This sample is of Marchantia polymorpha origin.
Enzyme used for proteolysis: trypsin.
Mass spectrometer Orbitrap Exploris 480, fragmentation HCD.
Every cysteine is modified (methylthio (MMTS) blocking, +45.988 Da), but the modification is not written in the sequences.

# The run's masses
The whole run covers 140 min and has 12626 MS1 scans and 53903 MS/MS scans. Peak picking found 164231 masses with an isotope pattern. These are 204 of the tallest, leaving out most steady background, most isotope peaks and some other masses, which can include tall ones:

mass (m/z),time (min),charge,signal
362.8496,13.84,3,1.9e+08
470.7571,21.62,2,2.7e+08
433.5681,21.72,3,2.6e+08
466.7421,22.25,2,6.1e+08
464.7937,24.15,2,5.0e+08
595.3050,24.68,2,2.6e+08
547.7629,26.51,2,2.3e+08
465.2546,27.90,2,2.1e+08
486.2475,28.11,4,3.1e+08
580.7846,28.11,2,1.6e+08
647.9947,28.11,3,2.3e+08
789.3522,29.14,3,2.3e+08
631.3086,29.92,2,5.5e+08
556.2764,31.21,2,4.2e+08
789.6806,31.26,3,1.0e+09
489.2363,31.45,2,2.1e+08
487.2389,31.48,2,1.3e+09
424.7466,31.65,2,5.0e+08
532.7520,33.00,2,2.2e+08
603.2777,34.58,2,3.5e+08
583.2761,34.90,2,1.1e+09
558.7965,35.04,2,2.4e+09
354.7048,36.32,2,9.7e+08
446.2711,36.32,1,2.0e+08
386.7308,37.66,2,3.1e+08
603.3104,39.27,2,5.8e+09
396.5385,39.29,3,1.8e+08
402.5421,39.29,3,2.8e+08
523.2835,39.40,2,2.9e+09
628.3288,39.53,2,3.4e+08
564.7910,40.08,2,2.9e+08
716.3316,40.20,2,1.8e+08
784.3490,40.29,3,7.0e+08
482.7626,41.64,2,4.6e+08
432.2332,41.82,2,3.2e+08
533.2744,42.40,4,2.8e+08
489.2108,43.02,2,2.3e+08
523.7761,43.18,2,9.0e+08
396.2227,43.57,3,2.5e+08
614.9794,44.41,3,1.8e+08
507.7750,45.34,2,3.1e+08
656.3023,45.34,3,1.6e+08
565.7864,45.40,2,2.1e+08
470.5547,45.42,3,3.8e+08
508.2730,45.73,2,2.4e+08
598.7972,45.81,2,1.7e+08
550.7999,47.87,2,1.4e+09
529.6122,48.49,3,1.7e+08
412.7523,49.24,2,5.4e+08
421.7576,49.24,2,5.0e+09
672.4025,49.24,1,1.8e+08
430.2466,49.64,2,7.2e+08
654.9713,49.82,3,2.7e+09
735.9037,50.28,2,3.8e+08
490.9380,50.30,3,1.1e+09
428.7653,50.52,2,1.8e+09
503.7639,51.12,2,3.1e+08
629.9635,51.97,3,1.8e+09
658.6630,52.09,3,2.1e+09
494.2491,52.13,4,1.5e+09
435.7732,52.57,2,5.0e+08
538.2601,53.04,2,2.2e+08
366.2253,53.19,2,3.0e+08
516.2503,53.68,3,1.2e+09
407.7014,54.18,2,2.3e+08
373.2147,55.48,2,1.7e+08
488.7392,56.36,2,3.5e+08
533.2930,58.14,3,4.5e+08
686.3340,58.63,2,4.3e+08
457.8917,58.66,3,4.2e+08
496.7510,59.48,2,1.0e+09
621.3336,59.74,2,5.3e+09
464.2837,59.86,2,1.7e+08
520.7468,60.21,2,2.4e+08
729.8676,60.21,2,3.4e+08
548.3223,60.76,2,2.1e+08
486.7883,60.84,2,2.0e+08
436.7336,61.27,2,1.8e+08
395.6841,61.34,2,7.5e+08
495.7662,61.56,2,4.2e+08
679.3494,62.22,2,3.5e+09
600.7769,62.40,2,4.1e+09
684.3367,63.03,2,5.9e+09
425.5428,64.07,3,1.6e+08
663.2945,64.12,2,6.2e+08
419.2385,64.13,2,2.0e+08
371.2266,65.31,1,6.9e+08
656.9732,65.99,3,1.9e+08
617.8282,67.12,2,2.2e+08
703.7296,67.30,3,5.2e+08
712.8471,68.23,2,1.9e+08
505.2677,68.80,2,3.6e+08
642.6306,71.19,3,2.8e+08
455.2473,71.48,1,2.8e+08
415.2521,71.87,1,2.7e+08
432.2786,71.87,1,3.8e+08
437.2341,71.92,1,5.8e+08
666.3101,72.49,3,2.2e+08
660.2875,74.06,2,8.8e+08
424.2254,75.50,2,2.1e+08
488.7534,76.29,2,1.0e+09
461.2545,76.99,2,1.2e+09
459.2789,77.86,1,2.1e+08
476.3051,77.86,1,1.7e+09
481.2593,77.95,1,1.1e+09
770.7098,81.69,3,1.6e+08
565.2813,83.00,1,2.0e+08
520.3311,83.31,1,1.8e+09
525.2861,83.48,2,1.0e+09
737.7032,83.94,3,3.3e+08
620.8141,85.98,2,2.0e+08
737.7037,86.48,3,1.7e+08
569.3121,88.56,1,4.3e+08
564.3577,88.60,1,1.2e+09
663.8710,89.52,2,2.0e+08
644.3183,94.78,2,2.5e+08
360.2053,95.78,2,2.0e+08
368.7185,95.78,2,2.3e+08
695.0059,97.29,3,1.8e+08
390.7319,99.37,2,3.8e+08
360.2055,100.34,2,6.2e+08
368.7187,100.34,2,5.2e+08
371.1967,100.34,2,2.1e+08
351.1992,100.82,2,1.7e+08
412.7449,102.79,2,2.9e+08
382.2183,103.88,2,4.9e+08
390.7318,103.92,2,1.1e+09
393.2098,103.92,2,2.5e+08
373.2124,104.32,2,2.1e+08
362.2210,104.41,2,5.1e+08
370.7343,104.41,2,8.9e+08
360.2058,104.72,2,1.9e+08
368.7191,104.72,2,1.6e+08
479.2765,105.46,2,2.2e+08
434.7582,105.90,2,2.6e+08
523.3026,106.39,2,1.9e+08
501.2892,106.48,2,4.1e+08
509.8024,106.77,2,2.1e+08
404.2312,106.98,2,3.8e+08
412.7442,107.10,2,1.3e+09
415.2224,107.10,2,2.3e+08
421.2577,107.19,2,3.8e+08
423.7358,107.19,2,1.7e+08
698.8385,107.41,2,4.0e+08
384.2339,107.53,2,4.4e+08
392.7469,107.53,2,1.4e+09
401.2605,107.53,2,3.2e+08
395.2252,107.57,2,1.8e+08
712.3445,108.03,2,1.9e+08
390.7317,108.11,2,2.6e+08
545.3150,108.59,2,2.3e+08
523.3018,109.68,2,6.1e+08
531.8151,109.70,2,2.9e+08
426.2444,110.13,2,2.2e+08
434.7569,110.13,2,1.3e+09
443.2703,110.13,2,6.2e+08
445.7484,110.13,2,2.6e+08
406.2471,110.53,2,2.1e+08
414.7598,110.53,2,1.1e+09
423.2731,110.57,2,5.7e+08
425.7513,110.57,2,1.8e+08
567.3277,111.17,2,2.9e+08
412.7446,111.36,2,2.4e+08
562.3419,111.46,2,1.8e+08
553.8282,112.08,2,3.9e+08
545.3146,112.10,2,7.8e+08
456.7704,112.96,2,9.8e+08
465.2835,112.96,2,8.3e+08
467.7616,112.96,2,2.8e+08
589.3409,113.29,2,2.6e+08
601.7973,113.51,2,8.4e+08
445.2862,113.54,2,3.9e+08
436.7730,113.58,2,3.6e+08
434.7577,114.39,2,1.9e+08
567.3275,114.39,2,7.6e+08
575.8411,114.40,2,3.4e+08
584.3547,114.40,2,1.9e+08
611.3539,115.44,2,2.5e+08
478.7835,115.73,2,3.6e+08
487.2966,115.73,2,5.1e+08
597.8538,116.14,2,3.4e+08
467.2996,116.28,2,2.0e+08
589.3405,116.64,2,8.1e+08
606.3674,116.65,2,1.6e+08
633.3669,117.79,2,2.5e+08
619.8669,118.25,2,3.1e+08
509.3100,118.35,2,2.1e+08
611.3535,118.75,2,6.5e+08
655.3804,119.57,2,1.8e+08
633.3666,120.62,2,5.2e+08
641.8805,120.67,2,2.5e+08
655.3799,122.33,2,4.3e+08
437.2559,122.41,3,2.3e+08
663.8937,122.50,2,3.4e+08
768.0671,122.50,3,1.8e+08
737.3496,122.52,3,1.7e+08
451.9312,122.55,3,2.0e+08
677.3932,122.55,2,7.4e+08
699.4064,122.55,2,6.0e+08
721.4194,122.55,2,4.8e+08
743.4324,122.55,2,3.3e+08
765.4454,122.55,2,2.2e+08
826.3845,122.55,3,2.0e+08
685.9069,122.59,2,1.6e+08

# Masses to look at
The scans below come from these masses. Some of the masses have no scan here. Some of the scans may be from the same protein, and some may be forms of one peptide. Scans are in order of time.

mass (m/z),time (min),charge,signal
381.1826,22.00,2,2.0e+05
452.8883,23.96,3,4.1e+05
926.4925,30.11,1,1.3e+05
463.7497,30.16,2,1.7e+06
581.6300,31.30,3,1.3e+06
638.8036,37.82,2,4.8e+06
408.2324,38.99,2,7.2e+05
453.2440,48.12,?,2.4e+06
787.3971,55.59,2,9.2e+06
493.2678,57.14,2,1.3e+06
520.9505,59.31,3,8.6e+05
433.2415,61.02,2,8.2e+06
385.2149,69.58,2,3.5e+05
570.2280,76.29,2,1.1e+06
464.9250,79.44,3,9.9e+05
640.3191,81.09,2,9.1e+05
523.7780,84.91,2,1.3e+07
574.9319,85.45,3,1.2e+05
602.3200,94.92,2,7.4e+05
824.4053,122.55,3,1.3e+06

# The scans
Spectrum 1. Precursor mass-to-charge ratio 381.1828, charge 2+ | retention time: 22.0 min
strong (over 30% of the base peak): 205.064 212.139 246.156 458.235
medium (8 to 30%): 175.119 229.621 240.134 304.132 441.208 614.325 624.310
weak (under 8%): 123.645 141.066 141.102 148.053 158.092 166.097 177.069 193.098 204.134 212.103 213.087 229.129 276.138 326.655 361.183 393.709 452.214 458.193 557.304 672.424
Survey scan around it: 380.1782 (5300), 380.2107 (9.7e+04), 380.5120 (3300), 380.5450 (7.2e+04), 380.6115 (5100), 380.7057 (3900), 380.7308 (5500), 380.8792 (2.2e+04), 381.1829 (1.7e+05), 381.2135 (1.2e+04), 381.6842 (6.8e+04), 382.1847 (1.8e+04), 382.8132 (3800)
Fragment assignments:
- y1, 175.12
- y2, 246.16
- y3, 361.18
- y4, 458.24
- y4²⁺, 229.62
- y5, 557.30
- y6, 614.33
- b2, 205.06
- b3, 304.13
- y1-NH3, 158.09
- y2-NH3, 229.13
- y4-NH3, 441.21
- b2-CH4SO, 141.07
- b3-CH4SO, 240.13
- b5-CH4SO, 452.21
- a2, 177.07
- a3, 276.14
- internal PD, 213.09
Call: M[Oxidation]GVPDAR, near certain

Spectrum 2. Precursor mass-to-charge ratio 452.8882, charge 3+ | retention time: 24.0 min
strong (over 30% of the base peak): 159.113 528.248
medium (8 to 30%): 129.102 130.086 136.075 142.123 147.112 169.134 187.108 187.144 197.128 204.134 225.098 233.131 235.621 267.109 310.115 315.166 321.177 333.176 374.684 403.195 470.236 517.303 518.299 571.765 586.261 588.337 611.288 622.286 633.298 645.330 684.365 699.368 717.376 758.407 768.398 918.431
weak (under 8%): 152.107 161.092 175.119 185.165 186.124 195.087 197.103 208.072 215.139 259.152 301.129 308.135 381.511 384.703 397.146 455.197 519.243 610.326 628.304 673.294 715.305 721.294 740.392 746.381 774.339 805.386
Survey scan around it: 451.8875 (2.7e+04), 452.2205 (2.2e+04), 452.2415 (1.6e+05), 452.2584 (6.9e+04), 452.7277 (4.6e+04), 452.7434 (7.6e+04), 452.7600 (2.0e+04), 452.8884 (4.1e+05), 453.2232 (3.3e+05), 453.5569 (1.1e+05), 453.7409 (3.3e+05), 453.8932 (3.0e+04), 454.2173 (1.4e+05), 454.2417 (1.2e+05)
Fragment assignments:
- y1, 147.11
- y2, 204.13
- y3, 333.18
- y4, 470.24
- y4²⁺, 235.62
- y5, 633.30
- y6, 746.38
- y8, 918.43
- y9²⁺, 528.25
- y10²⁺, 571.77
- y10³⁺, 381.51
- y11²⁺, 622.29
- b2, 215.14
- y1-H2O, 129.10
- y1-NH3, 130.09
- y2-H2O, 186.12
- y2-NH3, 187.11
- y3-H2O, 315.17
- y9-H2O²⁺, 519.24
- b2-H2O, 197.13
- a2, 187.14
- internal HGD, 310.12
- internal SHGD, 397.15
- immonium Y, 136.08
Call: LTSHGDLYHEGK, near certain

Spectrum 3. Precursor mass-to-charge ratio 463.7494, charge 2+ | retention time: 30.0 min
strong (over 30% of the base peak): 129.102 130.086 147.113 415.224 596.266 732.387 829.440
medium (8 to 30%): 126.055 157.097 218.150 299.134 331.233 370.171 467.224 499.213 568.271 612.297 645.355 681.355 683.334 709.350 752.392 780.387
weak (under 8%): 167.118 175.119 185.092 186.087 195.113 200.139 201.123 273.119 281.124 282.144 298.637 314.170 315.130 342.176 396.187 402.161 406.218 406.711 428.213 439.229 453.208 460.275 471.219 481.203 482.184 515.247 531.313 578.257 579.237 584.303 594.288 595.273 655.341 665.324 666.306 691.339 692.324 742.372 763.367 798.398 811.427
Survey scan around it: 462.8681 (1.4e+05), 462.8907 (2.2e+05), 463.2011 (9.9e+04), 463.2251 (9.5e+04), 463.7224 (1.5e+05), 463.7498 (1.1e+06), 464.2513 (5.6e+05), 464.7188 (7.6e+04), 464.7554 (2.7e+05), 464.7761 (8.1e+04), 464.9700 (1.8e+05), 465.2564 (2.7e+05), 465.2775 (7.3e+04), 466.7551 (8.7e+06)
Fragment assignments:
- y1, 147.11
- y2, 218.15
- y3, 331.23
- y4, 460.28
- y5, 531.31
- y6, 645.36
- y7, 732.39
- y8, 829.44
- y8²⁺, 415.22
- b2, 195.11
- b3, 282.14
- b4, 396.19
- b5, 467.22
- b6, 596.27
- b7, 709.35
- b8, 780.39
- y1-H2O, 129.10
- y1-NH3, 130.09
- y2-H2O, 200.14
- y2-NH3, 201.12
- y8-H2O, 811.43
- y8-H2O²⁺, 406.22
- y8-NH3²⁺, 406.71
- b6-H2O, 578.26
- b6-NH3, 579.24
- b7-H2O, 691.34
- b7-NH3, 692.32
- b8-NH3, 763.37
- a2, 167.12
- a5, 439.23
- a6, 568.27
- a7, 681.36
- a8, 752.39
- internal PS-CO, 157.10
- internal PS, 185.09
- internal NA, 186.09
- internal SNA, 273.12
- internal PSN-H2O, 281.12
- internal PSN, 299.13
- internal AEL, 314.17
- internal NAE, 315.13
- internal PSNA, 370.17
- internal SNAE, 402.16
- internal NAEL, 428.21
- internal PSNAE, 499.21
- internal PSNAEL, 612.30
Call: PPSNAELAK, near certain

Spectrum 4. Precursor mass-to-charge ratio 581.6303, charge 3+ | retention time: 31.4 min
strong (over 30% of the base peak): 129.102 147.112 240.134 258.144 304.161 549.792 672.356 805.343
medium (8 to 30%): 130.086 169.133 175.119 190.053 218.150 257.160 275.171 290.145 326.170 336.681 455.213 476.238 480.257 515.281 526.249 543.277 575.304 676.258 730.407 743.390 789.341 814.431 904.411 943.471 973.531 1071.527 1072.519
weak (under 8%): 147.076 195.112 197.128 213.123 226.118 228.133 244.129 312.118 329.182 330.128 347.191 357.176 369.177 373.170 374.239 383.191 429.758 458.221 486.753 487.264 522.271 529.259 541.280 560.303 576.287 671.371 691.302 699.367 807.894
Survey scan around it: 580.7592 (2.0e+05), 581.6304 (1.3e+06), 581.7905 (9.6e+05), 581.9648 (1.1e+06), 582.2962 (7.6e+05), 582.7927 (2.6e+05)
Fragment assignments:
- y1, 147.11
- y2, 218.15
- y3, 347.19
- y4, 476.24
- y5, 575.30
- y6, 672.36
- y6²⁺, 336.68
- y7, 743.39
- y8, 814.43
- y9, 943.47
- y10, 1072.52
- y15²⁺, 807.89
- b2, 258.14
- b3, 373.17
- b5, 543.28
- b6, 671.37
- b10, 1071.53
- y1-H2O, 129.10
- y1-NH3, 130.09
- y3-H2O, 329.18
- y4-H2O, 458.22
- b2-H2O, 240.13
- b5-NH3, 526.25
- b11-NH3²⁺, 576.29
- a5, 515.28
- internal PV-CO, 169.13
- internal PV, 197.13
- internal EEA-H2O, 312.12
- internal PVE, 326.17
- internal EEA, 330.13
- internal EAAP, 369.18
- internal PVEE, 455.21
Call: KEDGIKEEAAPVEEAK, near certain

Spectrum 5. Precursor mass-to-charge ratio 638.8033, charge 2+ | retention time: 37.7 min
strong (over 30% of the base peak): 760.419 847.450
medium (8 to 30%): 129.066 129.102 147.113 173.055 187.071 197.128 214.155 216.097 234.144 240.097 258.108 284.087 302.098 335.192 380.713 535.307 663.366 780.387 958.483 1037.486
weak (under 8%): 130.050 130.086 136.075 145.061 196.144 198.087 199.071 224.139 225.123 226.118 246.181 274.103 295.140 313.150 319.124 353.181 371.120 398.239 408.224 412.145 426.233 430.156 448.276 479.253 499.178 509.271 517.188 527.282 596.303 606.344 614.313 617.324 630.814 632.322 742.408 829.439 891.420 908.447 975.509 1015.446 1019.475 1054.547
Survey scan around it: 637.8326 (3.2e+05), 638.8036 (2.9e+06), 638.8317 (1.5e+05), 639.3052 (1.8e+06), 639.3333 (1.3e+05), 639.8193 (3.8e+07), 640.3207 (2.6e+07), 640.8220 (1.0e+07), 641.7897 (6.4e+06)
Fragment assignments:
- y1, 147.11
- y2, 234.14
- y3, 335.19
- y4, 448.28
- y5, 535.31
- y6, 606.34
- y7, 663.37
- y8, 760.42
- y8²⁺, 380.71
- y9, 847.45
- y10, 975.51
- b2, 173.06
- b3, 302.10
- b4, 430.16
- b5, 517.19
- y1-H2O, 129.10
- y1-NH3, 130.09
- y8-H2O, 742.41
- y9-H2O, 829.44
- y10-NH3, 958.48
- y10-H2O²⁺, 479.25
- b3-H2O, 284.09
- b4-H2O, 412.15
- b5-H2O, 499.18
- a2, 145.06
- a3, 274.10
- internal GA, 129.07
- internal GE, 187.07
- internal QS-H2O, 198.09
- internal QS, 216.10
- internal PGA, 226.12
- internal EQ-H2O, 240.10
- internal EQ, 258.11
- internal QSP-H2O, 295.14
- internal QSP, 313.15
- internal PGASL, 426.23
- internal PGASLT, 527.28
Call: DGEQSPGASLTSK, near certain

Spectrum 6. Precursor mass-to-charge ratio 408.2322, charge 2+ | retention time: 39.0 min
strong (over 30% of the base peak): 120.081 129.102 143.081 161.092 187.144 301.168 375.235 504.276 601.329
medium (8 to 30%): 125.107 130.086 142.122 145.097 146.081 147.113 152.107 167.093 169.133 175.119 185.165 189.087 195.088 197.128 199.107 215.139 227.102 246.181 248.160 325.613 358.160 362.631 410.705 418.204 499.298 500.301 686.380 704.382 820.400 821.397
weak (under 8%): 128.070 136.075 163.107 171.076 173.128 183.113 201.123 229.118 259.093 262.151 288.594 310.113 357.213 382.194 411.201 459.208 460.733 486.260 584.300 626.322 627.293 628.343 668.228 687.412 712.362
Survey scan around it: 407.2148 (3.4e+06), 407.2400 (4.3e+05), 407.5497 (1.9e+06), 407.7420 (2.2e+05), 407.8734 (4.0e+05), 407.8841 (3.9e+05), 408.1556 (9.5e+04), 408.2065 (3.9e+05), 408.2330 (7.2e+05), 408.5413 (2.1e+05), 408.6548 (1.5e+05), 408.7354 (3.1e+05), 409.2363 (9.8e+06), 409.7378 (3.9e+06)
Fragment assignments:
- y1, 175.12
- y2, 262.15
- y3, 375.24
- y4, 504.28
- y5, 601.33
- y5²⁺, 301.17
- b2, 215.14
- y5-NH3, 584.30
- b2-H2O, 197.13
- a2, 187.14
Call: LTPELSR, toss-up or TIPETVR, long shot

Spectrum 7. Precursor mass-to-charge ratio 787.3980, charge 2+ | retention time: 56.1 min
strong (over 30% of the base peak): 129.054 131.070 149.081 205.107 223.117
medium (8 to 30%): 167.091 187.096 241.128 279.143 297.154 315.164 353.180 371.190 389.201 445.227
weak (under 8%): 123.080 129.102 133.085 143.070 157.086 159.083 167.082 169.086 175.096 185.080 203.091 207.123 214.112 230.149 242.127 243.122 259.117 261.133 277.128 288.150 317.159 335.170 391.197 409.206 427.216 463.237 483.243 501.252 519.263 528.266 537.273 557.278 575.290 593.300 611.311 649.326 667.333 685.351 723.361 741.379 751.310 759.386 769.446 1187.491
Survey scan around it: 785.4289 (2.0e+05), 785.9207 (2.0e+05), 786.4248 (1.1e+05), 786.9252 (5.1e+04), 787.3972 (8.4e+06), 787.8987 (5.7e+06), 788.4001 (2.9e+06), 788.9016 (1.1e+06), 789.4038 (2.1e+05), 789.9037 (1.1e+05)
Fragment assignments: no assignments
Call: no peptide assigned

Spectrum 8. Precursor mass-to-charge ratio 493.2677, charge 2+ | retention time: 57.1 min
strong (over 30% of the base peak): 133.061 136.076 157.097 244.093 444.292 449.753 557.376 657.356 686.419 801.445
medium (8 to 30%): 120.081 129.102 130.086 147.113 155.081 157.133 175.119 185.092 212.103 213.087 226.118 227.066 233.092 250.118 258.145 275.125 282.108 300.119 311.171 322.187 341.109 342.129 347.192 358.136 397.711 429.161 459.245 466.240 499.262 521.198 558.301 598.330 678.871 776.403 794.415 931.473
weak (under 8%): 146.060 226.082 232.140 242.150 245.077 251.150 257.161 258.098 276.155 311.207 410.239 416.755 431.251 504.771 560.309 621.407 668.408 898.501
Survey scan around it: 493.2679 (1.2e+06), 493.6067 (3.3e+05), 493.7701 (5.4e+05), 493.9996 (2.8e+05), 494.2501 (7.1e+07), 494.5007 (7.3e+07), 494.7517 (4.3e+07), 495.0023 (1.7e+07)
Fragment assignments:
- y1, 175.12
- y4, 444.29
- y5, 557.38
- y6, 686.42
- y7, 801.45
- y8, 898.50
- y8²⁺, 449.75
- b2, 185.09
- b3, 300.12
- b4, 429.16
- y2-NH3, 257.16
- y6-H2O, 668.41
- b3-H2O, 282.11
- a2, 157.10
- internal PDE, 342.13
Call: SPDEIGLVR, near certain

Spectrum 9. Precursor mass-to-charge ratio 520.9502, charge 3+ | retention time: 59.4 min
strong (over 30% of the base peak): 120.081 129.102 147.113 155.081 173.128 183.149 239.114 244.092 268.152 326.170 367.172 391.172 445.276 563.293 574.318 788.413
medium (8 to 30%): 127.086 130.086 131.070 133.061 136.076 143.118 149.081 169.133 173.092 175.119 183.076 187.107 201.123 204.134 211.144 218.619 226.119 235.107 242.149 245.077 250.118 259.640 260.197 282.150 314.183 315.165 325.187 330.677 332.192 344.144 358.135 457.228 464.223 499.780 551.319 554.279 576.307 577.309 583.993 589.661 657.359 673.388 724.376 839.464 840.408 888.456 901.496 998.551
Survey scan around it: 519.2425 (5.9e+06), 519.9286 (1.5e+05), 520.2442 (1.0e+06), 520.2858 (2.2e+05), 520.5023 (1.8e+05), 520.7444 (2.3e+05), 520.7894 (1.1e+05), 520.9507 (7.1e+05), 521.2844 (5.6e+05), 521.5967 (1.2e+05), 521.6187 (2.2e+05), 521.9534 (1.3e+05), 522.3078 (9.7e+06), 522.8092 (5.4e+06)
Fragment assignments:
- y1, 147.11
- y2, 204.13
- y3, 332.19
- y4, 445.28
- y5, 574.32
- y6, 673.39
- y7, 788.41
- y8, 901.50
- y9, 998.55
- y9²⁺, 499.78
- b2, 239.11
- b3, 367.17
- b4, 464.22
- b5, 563.29
- b5²⁺, 282.15
- b6²⁺, 330.68
- b8, 888.46
- y1-H2O, 129.10
- y1-NH3, 130.09
- y2-NH3, 187.11
- y3-H2O, 314.18
- y3-NH3, 315.17
- internal QPV, 325.19
- internal PLD, 326.17
- internal DVE, 344.14
- internal LDVE, 457.23
- internal PLDVE, 554.28
Call: THQPVPLDVELQGK, near certain

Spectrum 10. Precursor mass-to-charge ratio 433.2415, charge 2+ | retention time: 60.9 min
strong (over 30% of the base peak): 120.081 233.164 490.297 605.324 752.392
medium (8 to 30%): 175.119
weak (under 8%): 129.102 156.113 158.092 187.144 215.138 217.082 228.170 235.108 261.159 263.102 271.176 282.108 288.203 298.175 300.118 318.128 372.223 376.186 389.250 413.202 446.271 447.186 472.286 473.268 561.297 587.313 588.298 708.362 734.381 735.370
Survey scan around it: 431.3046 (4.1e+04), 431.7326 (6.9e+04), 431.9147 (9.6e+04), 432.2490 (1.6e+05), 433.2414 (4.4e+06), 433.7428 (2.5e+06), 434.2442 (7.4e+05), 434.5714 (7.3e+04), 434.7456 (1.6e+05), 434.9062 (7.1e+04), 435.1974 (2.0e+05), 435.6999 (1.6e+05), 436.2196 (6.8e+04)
Fragment assignments:
- y1, 175.12
- y2, 288.20
- y3, 389.25
- y4, 490.30
- y5, 605.32
- y6, 752.39
- b2, 261.16
- b3, 376.19
- y1-NH3, 158.09
- y2-NH3, 271.18
- y3-NH3, 372.22
- y4-H2O, 472.29
- y4-NH3, 473.27
- y5-H2O, 587.31
- y5-NH3, 588.30
- y6-H2O, 734.38
- y6-NH3, 735.37
- a2, 233.16
- internal TL-CO, 187.14
- internal TL, 215.14
- internal DT, 217.08
- internal FD-CO, 235.11
- internal FD, 263.10
- internal DTT-H2O, 300.12
- internal DTT, 318.13
- immonium F, 120.08
Call: IFDTTLR, near certain

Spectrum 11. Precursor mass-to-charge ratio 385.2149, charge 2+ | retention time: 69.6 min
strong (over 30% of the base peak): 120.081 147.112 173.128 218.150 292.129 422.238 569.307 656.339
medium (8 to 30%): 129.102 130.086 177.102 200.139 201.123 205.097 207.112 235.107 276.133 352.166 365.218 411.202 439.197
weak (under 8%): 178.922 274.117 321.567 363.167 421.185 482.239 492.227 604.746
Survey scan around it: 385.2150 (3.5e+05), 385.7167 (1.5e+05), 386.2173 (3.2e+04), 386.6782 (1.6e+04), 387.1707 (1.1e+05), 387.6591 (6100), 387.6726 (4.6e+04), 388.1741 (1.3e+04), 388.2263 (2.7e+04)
Fragment assignments:
- y1, 147.11
- y2, 218.15
- y3, 365.22
- y4, 422.24
- y5, 569.31
- y6, 656.34
- b2, 201.12
- y1-H2O, 129.10
- y1-NH3, 130.09
- y2-H2O, 200.14
- a2, 173.13
- internal FG-CO, 177.10
- internal FG, 205.10
- internal SF-CO, 207.11
- internal SF, 235.11
- internal SFG-H2O, 274.12
- internal GFA, 276.13
- internal SFG, 292.13
- internal FGF, 352.17
- internal SFGF, 439.20
- immonium F, 120.08
Call: ISFGFAK, near certain

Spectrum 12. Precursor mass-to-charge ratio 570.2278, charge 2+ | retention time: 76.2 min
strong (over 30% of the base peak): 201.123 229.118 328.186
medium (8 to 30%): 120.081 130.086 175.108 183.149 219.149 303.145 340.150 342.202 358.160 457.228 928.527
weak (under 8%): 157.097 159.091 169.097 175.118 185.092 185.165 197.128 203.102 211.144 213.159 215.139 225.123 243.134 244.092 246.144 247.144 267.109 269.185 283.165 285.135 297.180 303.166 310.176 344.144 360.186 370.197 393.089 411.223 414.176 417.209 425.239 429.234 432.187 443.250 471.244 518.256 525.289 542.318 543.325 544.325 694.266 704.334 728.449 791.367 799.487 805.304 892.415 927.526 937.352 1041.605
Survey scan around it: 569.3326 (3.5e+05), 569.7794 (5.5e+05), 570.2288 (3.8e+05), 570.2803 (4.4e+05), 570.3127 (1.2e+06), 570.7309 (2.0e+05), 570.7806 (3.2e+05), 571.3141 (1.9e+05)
Fragment assignments:
- y2, 303.15
- y3, 432.19
- y5, 694.27
- y7, 937.35
- b2, 203.10
- y2-H2O, 285.14
- y3-H2O, 414.18
- y6-NH3, 805.30
- b2-H2O, 185.09
- a2, 175.11
- immonium F, 120.08
Call: TTDQCLEHF, likely

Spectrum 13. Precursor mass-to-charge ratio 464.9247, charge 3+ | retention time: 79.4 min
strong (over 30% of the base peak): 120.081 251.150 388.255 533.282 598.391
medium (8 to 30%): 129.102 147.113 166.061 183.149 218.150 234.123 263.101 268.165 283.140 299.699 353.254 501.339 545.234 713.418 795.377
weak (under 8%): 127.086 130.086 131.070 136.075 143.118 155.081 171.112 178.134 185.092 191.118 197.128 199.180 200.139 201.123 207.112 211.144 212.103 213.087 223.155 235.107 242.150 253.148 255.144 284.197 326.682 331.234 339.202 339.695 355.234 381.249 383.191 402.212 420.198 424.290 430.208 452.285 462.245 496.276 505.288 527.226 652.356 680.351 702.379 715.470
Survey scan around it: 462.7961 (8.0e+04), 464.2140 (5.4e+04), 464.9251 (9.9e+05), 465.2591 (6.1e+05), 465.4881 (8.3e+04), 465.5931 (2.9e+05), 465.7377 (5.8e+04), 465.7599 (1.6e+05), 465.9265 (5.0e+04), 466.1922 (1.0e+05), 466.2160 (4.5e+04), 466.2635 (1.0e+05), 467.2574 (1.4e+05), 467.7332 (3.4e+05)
Fragment assignments:
- y1, 147.11
- y2, 218.15
- y3, 331.23
- y4, 388.26
- y5, 501.34
- y6, 598.39
- y6²⁺, 299.70
- y7, 713.42
- b2, 251.15
- b5, 462.25
- b6, 533.28
- b7, 680.35
- b8, 795.38
- y1-H2O, 129.10
- y1-NH3, 130.09
- y2-H2O, 200.14
- y2-NH3, 201.12
- a2, 223.16
- a6, 505.29
- a7, 652.36
- internal PG-CO, 127.09
- internal LG-CO, 143.12
- internal PG, 155.08
- internal LG, 171.11
- internal PL-CO, 183.15
- internal DP-CO, 185.09
- internal PL, 211.14
- internal PGG, 212.10
- internal DP, 213.09
- internal FD-CO, 235.11
- internal GLA, 242.15
- internal FD, 263.10
- internal PLG, 268.17
- internal PGGA, 283.14
- internal LGL, 284.20
- internal LGLA, 355.23
- internal PLGL, 381.25
- internal DPLG, 383.19
- internal PGGAF, 430.21
- internal PLGLA, 452.29
- internal PGGAFD, 545.23
- immonium F, 120.08
Call: LHPGGAFDPLGLAK, near certain

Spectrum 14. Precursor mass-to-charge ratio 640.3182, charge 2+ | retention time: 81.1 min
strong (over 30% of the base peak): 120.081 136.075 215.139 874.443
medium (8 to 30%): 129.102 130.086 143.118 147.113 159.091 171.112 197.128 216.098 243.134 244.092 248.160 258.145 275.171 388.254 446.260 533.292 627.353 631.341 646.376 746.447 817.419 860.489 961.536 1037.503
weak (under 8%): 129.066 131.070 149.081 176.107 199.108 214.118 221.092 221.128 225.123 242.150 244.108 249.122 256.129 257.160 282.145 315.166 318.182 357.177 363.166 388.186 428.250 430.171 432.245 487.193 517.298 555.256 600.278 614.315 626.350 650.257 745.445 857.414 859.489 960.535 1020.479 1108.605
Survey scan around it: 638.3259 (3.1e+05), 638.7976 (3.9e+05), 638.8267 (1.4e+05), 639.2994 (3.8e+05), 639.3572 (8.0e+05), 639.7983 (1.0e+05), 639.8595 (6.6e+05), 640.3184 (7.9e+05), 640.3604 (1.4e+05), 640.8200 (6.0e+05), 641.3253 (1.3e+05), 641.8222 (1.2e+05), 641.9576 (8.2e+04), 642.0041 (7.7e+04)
Fragment assignments:
- y1, 147.11
- y2, 275.17
- y3, 388.25
- y4, 517.30
- y5, 631.34
- y6, 817.42
- y7, 874.44
- y8, 1037.50
- b2, 243.13
- y1-H2O, 129.10
- y1-NH3, 130.09
- y2-H2O, 257.16
- y2-NH3, 258.15
- y5-NH3, 614.32
- y7-NH3, 857.41
- y8-NH3, 1020.48
- b2-H2O, 225.12
- b3-H2O, 388.19
- a2, 215.14
- internal NE-CO, 216.10
- internal YG, 221.09
- internal LQ, 242.15
- internal NE, 244.09
- internal GW, 244.11
- internal NEL, 357.18
- internal WNE, 430.17
- internal GWNE, 487.19
- immonium Y, 136.08
- immonium W, 159.09
Call: ELYGWNELQK, near certain
Likely interfering peptide: GIFTNVISPTTK, 2+, precursor 639.36. Ions: b2 171.11, y2 248.16, b3 318.18, y4 446.26, y5 533.29, y6 646.38, y7 745.45, y8 859.49, y9 960.54

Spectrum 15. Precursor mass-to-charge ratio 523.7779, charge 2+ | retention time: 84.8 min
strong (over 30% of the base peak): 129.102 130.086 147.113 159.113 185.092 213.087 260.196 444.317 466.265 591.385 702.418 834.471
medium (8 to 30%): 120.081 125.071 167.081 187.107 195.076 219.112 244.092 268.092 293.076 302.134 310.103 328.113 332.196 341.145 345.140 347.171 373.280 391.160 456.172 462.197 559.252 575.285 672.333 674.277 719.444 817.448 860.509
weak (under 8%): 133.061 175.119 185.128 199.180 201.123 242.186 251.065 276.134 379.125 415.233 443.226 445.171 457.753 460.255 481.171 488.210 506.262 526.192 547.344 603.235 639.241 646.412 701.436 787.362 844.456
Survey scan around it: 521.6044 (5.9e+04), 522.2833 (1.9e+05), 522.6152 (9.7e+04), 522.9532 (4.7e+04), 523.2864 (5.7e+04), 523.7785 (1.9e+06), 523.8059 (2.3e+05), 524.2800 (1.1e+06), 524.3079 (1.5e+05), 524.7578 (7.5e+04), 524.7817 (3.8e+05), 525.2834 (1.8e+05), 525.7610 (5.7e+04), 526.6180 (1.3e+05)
Fragment assignments:
- y1, 147.11
- y2, 260.20
- y3, 373.28
- y4, 444.32
- y5, 591.39
- y6, 719.44
- y7, 834.47
- y8²⁺, 466.27
- b2, 213.09
- b3, 328.11
- b4, 456.17
- b5, 603.24
- b6, 674.28
- b7, 787.36
- y1-H2O, 129.10
- y1-NH3, 130.09
- y2-H2O, 242.19
- y6-NH3, 702.42
- y7-NH3, 817.45
- y8-NH3²⁺, 457.75
- b2-H2O, 195.08
- b3-H2O, 310.10
- a2, 185.09
- internal AL, 185.13
- internal FA, 219.11
- internal DQ, 244.09
- internal QF, 276.13
- internal FAL, 332.20
- internal PDQ, 341.15
- internal QFA, 347.17
- internal DQF, 391.16
- internal QFAL, 460.26
- internal DQFA, 462.20
- internal PDQF, 488.21
- internal PDQFA, 559.25
- internal PDQFAL, 672.33
- immonium F, 120.08
Call: DPDQFALLK, near certain
Likely interfering peptide: SVDVVSSLLK, 2+, precursor 523.81. Ions: b2 187.11, b3 302.13, y5 547.34, y6 646.41, y8 860.51

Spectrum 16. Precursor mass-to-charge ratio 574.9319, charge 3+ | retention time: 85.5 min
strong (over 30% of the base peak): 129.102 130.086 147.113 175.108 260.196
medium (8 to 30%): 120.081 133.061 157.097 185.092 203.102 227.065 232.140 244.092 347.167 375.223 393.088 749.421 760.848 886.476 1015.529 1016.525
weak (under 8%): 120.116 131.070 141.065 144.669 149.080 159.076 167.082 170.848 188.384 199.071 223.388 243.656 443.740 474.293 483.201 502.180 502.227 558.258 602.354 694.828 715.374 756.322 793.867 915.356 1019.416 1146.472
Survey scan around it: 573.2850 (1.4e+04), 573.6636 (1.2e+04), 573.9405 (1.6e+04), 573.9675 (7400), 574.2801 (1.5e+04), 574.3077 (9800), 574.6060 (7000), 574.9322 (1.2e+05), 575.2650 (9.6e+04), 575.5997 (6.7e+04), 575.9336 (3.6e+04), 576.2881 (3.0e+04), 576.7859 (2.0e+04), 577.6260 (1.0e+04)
Fragment assignments:
- y1, 147.11
- y2, 260.20
- y3, 375.22
- y4, 474.29
- y5, 602.35
- y6, 749.42
- y7, 886.48
- y7²⁺, 443.74
- y8, 1015.53
- y12²⁺, 760.85
- b2, 203.10
- y1-H2O, 129.10
- y1-NH3, 130.09
- y11-NH3²⁺, 694.83
- b2-H2O, 185.09
- a2, 175.11
- internal DQ, 244.09
- internal DQC, 393.09
- immonium F, 120.08
- y8 isotope, 1016.53
Call: TTDQCLEHFQVDLK, near certain

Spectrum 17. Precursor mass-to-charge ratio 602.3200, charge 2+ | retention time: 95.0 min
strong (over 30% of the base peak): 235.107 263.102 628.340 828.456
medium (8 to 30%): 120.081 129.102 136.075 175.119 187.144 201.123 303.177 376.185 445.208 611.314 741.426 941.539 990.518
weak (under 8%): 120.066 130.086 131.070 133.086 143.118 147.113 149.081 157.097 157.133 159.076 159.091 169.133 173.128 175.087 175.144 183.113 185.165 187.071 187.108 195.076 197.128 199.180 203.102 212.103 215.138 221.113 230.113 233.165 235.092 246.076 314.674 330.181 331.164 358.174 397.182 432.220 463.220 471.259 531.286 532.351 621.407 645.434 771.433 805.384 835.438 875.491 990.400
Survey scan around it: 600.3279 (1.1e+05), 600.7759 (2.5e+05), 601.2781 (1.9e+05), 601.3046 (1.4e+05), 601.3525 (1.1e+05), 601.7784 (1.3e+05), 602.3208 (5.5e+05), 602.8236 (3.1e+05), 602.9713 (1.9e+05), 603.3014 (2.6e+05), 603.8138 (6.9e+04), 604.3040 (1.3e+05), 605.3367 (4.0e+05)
Fragment assignments:
- y1, 175.12
- y2, 303.18
- y3, 432.22
- y4, 531.29
- y5, 628.34
- y5²⁺, 314.67
- y6, 741.43
- y7, 828.46
- y8, 941.54
- b2, 263.10
- b3, 376.19
- b4, 463.22
- y5-NH3, 611.31
- b3-H2O, 358.17
- b4-H2O, 445.21
- a2, 235.11
- internal PV-CO, 169.13
- internal LS-CO, 173.13
- internal LS-H2O, 183.11
- internal PV, 197.13
- internal LS, 201.12
- immonium F, 120.08
Call: DFLSLPVEQR, near certain

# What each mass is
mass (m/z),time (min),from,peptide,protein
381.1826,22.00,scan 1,M[Oxidation]GVPDAR,P-type Ca(2+) transporter (A0A176WLQ4)
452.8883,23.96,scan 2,LTSHGDLYHEGK,PSP proline-rich domain-containing protein (A0A176VZJ5)
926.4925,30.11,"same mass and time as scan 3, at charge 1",PPSNAELAK,"Chlorophyll a-b binding protein, chloroplastic (A0A176WA68)"
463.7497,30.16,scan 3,PPSNAELAK,"Chlorophyll a-b binding protein, chloroplastic (A0A176WA68)"
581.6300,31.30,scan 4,KEDGIKEEAAPVEEAK,PSP proline-rich domain-containing protein (A0A176VZJ5)
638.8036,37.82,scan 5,DGEQSPGASLTSK,2-isopropylmalate synthase (A0A176WL07)
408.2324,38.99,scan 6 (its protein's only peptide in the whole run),LTPELSR (uncertain),"Nudix hydrolase domain-containing protein (A0A176W2U2), if the peptide is right (rests on one peptide)"
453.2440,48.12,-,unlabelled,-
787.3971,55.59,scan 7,unlabelled,-
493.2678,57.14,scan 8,SPDEIGLVR,2-isopropylmalate synthase (A0A176WL07)
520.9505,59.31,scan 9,THQPVPLDVELQGK,P-type Ca(2+) transporter (A0A176WLQ4)
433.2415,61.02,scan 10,IFDTTLR,2-isopropylmalate synthase (A0A176WL07)
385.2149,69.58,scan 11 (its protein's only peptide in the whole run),ISFGFAK,PPM-type phosphatase domain-containing protein (A0A176WPC1) (rests on one peptide)
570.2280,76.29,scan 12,TTDQCLEHF (uncertain),"P-type Ca(2+) transporter (A0A176WLQ4), if the peptide is right"
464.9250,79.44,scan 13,LHPGGAFDPLGLAK,"Chlorophyll a-b binding protein, chloroplastic (A0A176WA68)"
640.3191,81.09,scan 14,ELYGWNELQK,P-type Ca(2+) transporter (A0A176WLQ4)
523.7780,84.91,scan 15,DPDQFALLK,"Chlorophyll a-b binding protein, chloroplastic (A0A176WA68)"
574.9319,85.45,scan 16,TTDQCLEHFQVDLK,P-type Ca(2+) transporter (A0A176WLQ4)
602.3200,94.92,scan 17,DFLSLPVEQR,P-type Ca(2+) transporter (A0A176WLQ4)
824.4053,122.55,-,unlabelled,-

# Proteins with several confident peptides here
- Scans 1, 9, 14, 16 and 17: 5 peptides of P-type Ca(2+) transporter (AXG93_2139s1060, A0A176WLQ4). These scans cover residues 12-25, 38-47, 193-206, 455-461 and 675-684 of its 1049 residues. Scan 12 may belong here too.
- Scans 2 and 4: 2 peptides of PSP proline-rich domain-containing protein (AXG93_2145s1220, A0A176VZJ5). These scans cover residues 279-294 and 448-459 of its 746 residues.
- Scans 3, 13 and 15: 3 peptides of Chlorophyll a-b binding protein, chloroplastic (AXG93_3036s1330, A0A176WA68). These scans cover residues 60-68 and 210-232 of its 290 residues.
- Scans 5, 8 and 10: 3 peptides of 2-isopropylmalate synthase (AXG93_1200s1730, A0A176WL07). These scans cover residues 101-120 and 420-428 of its 643 residues.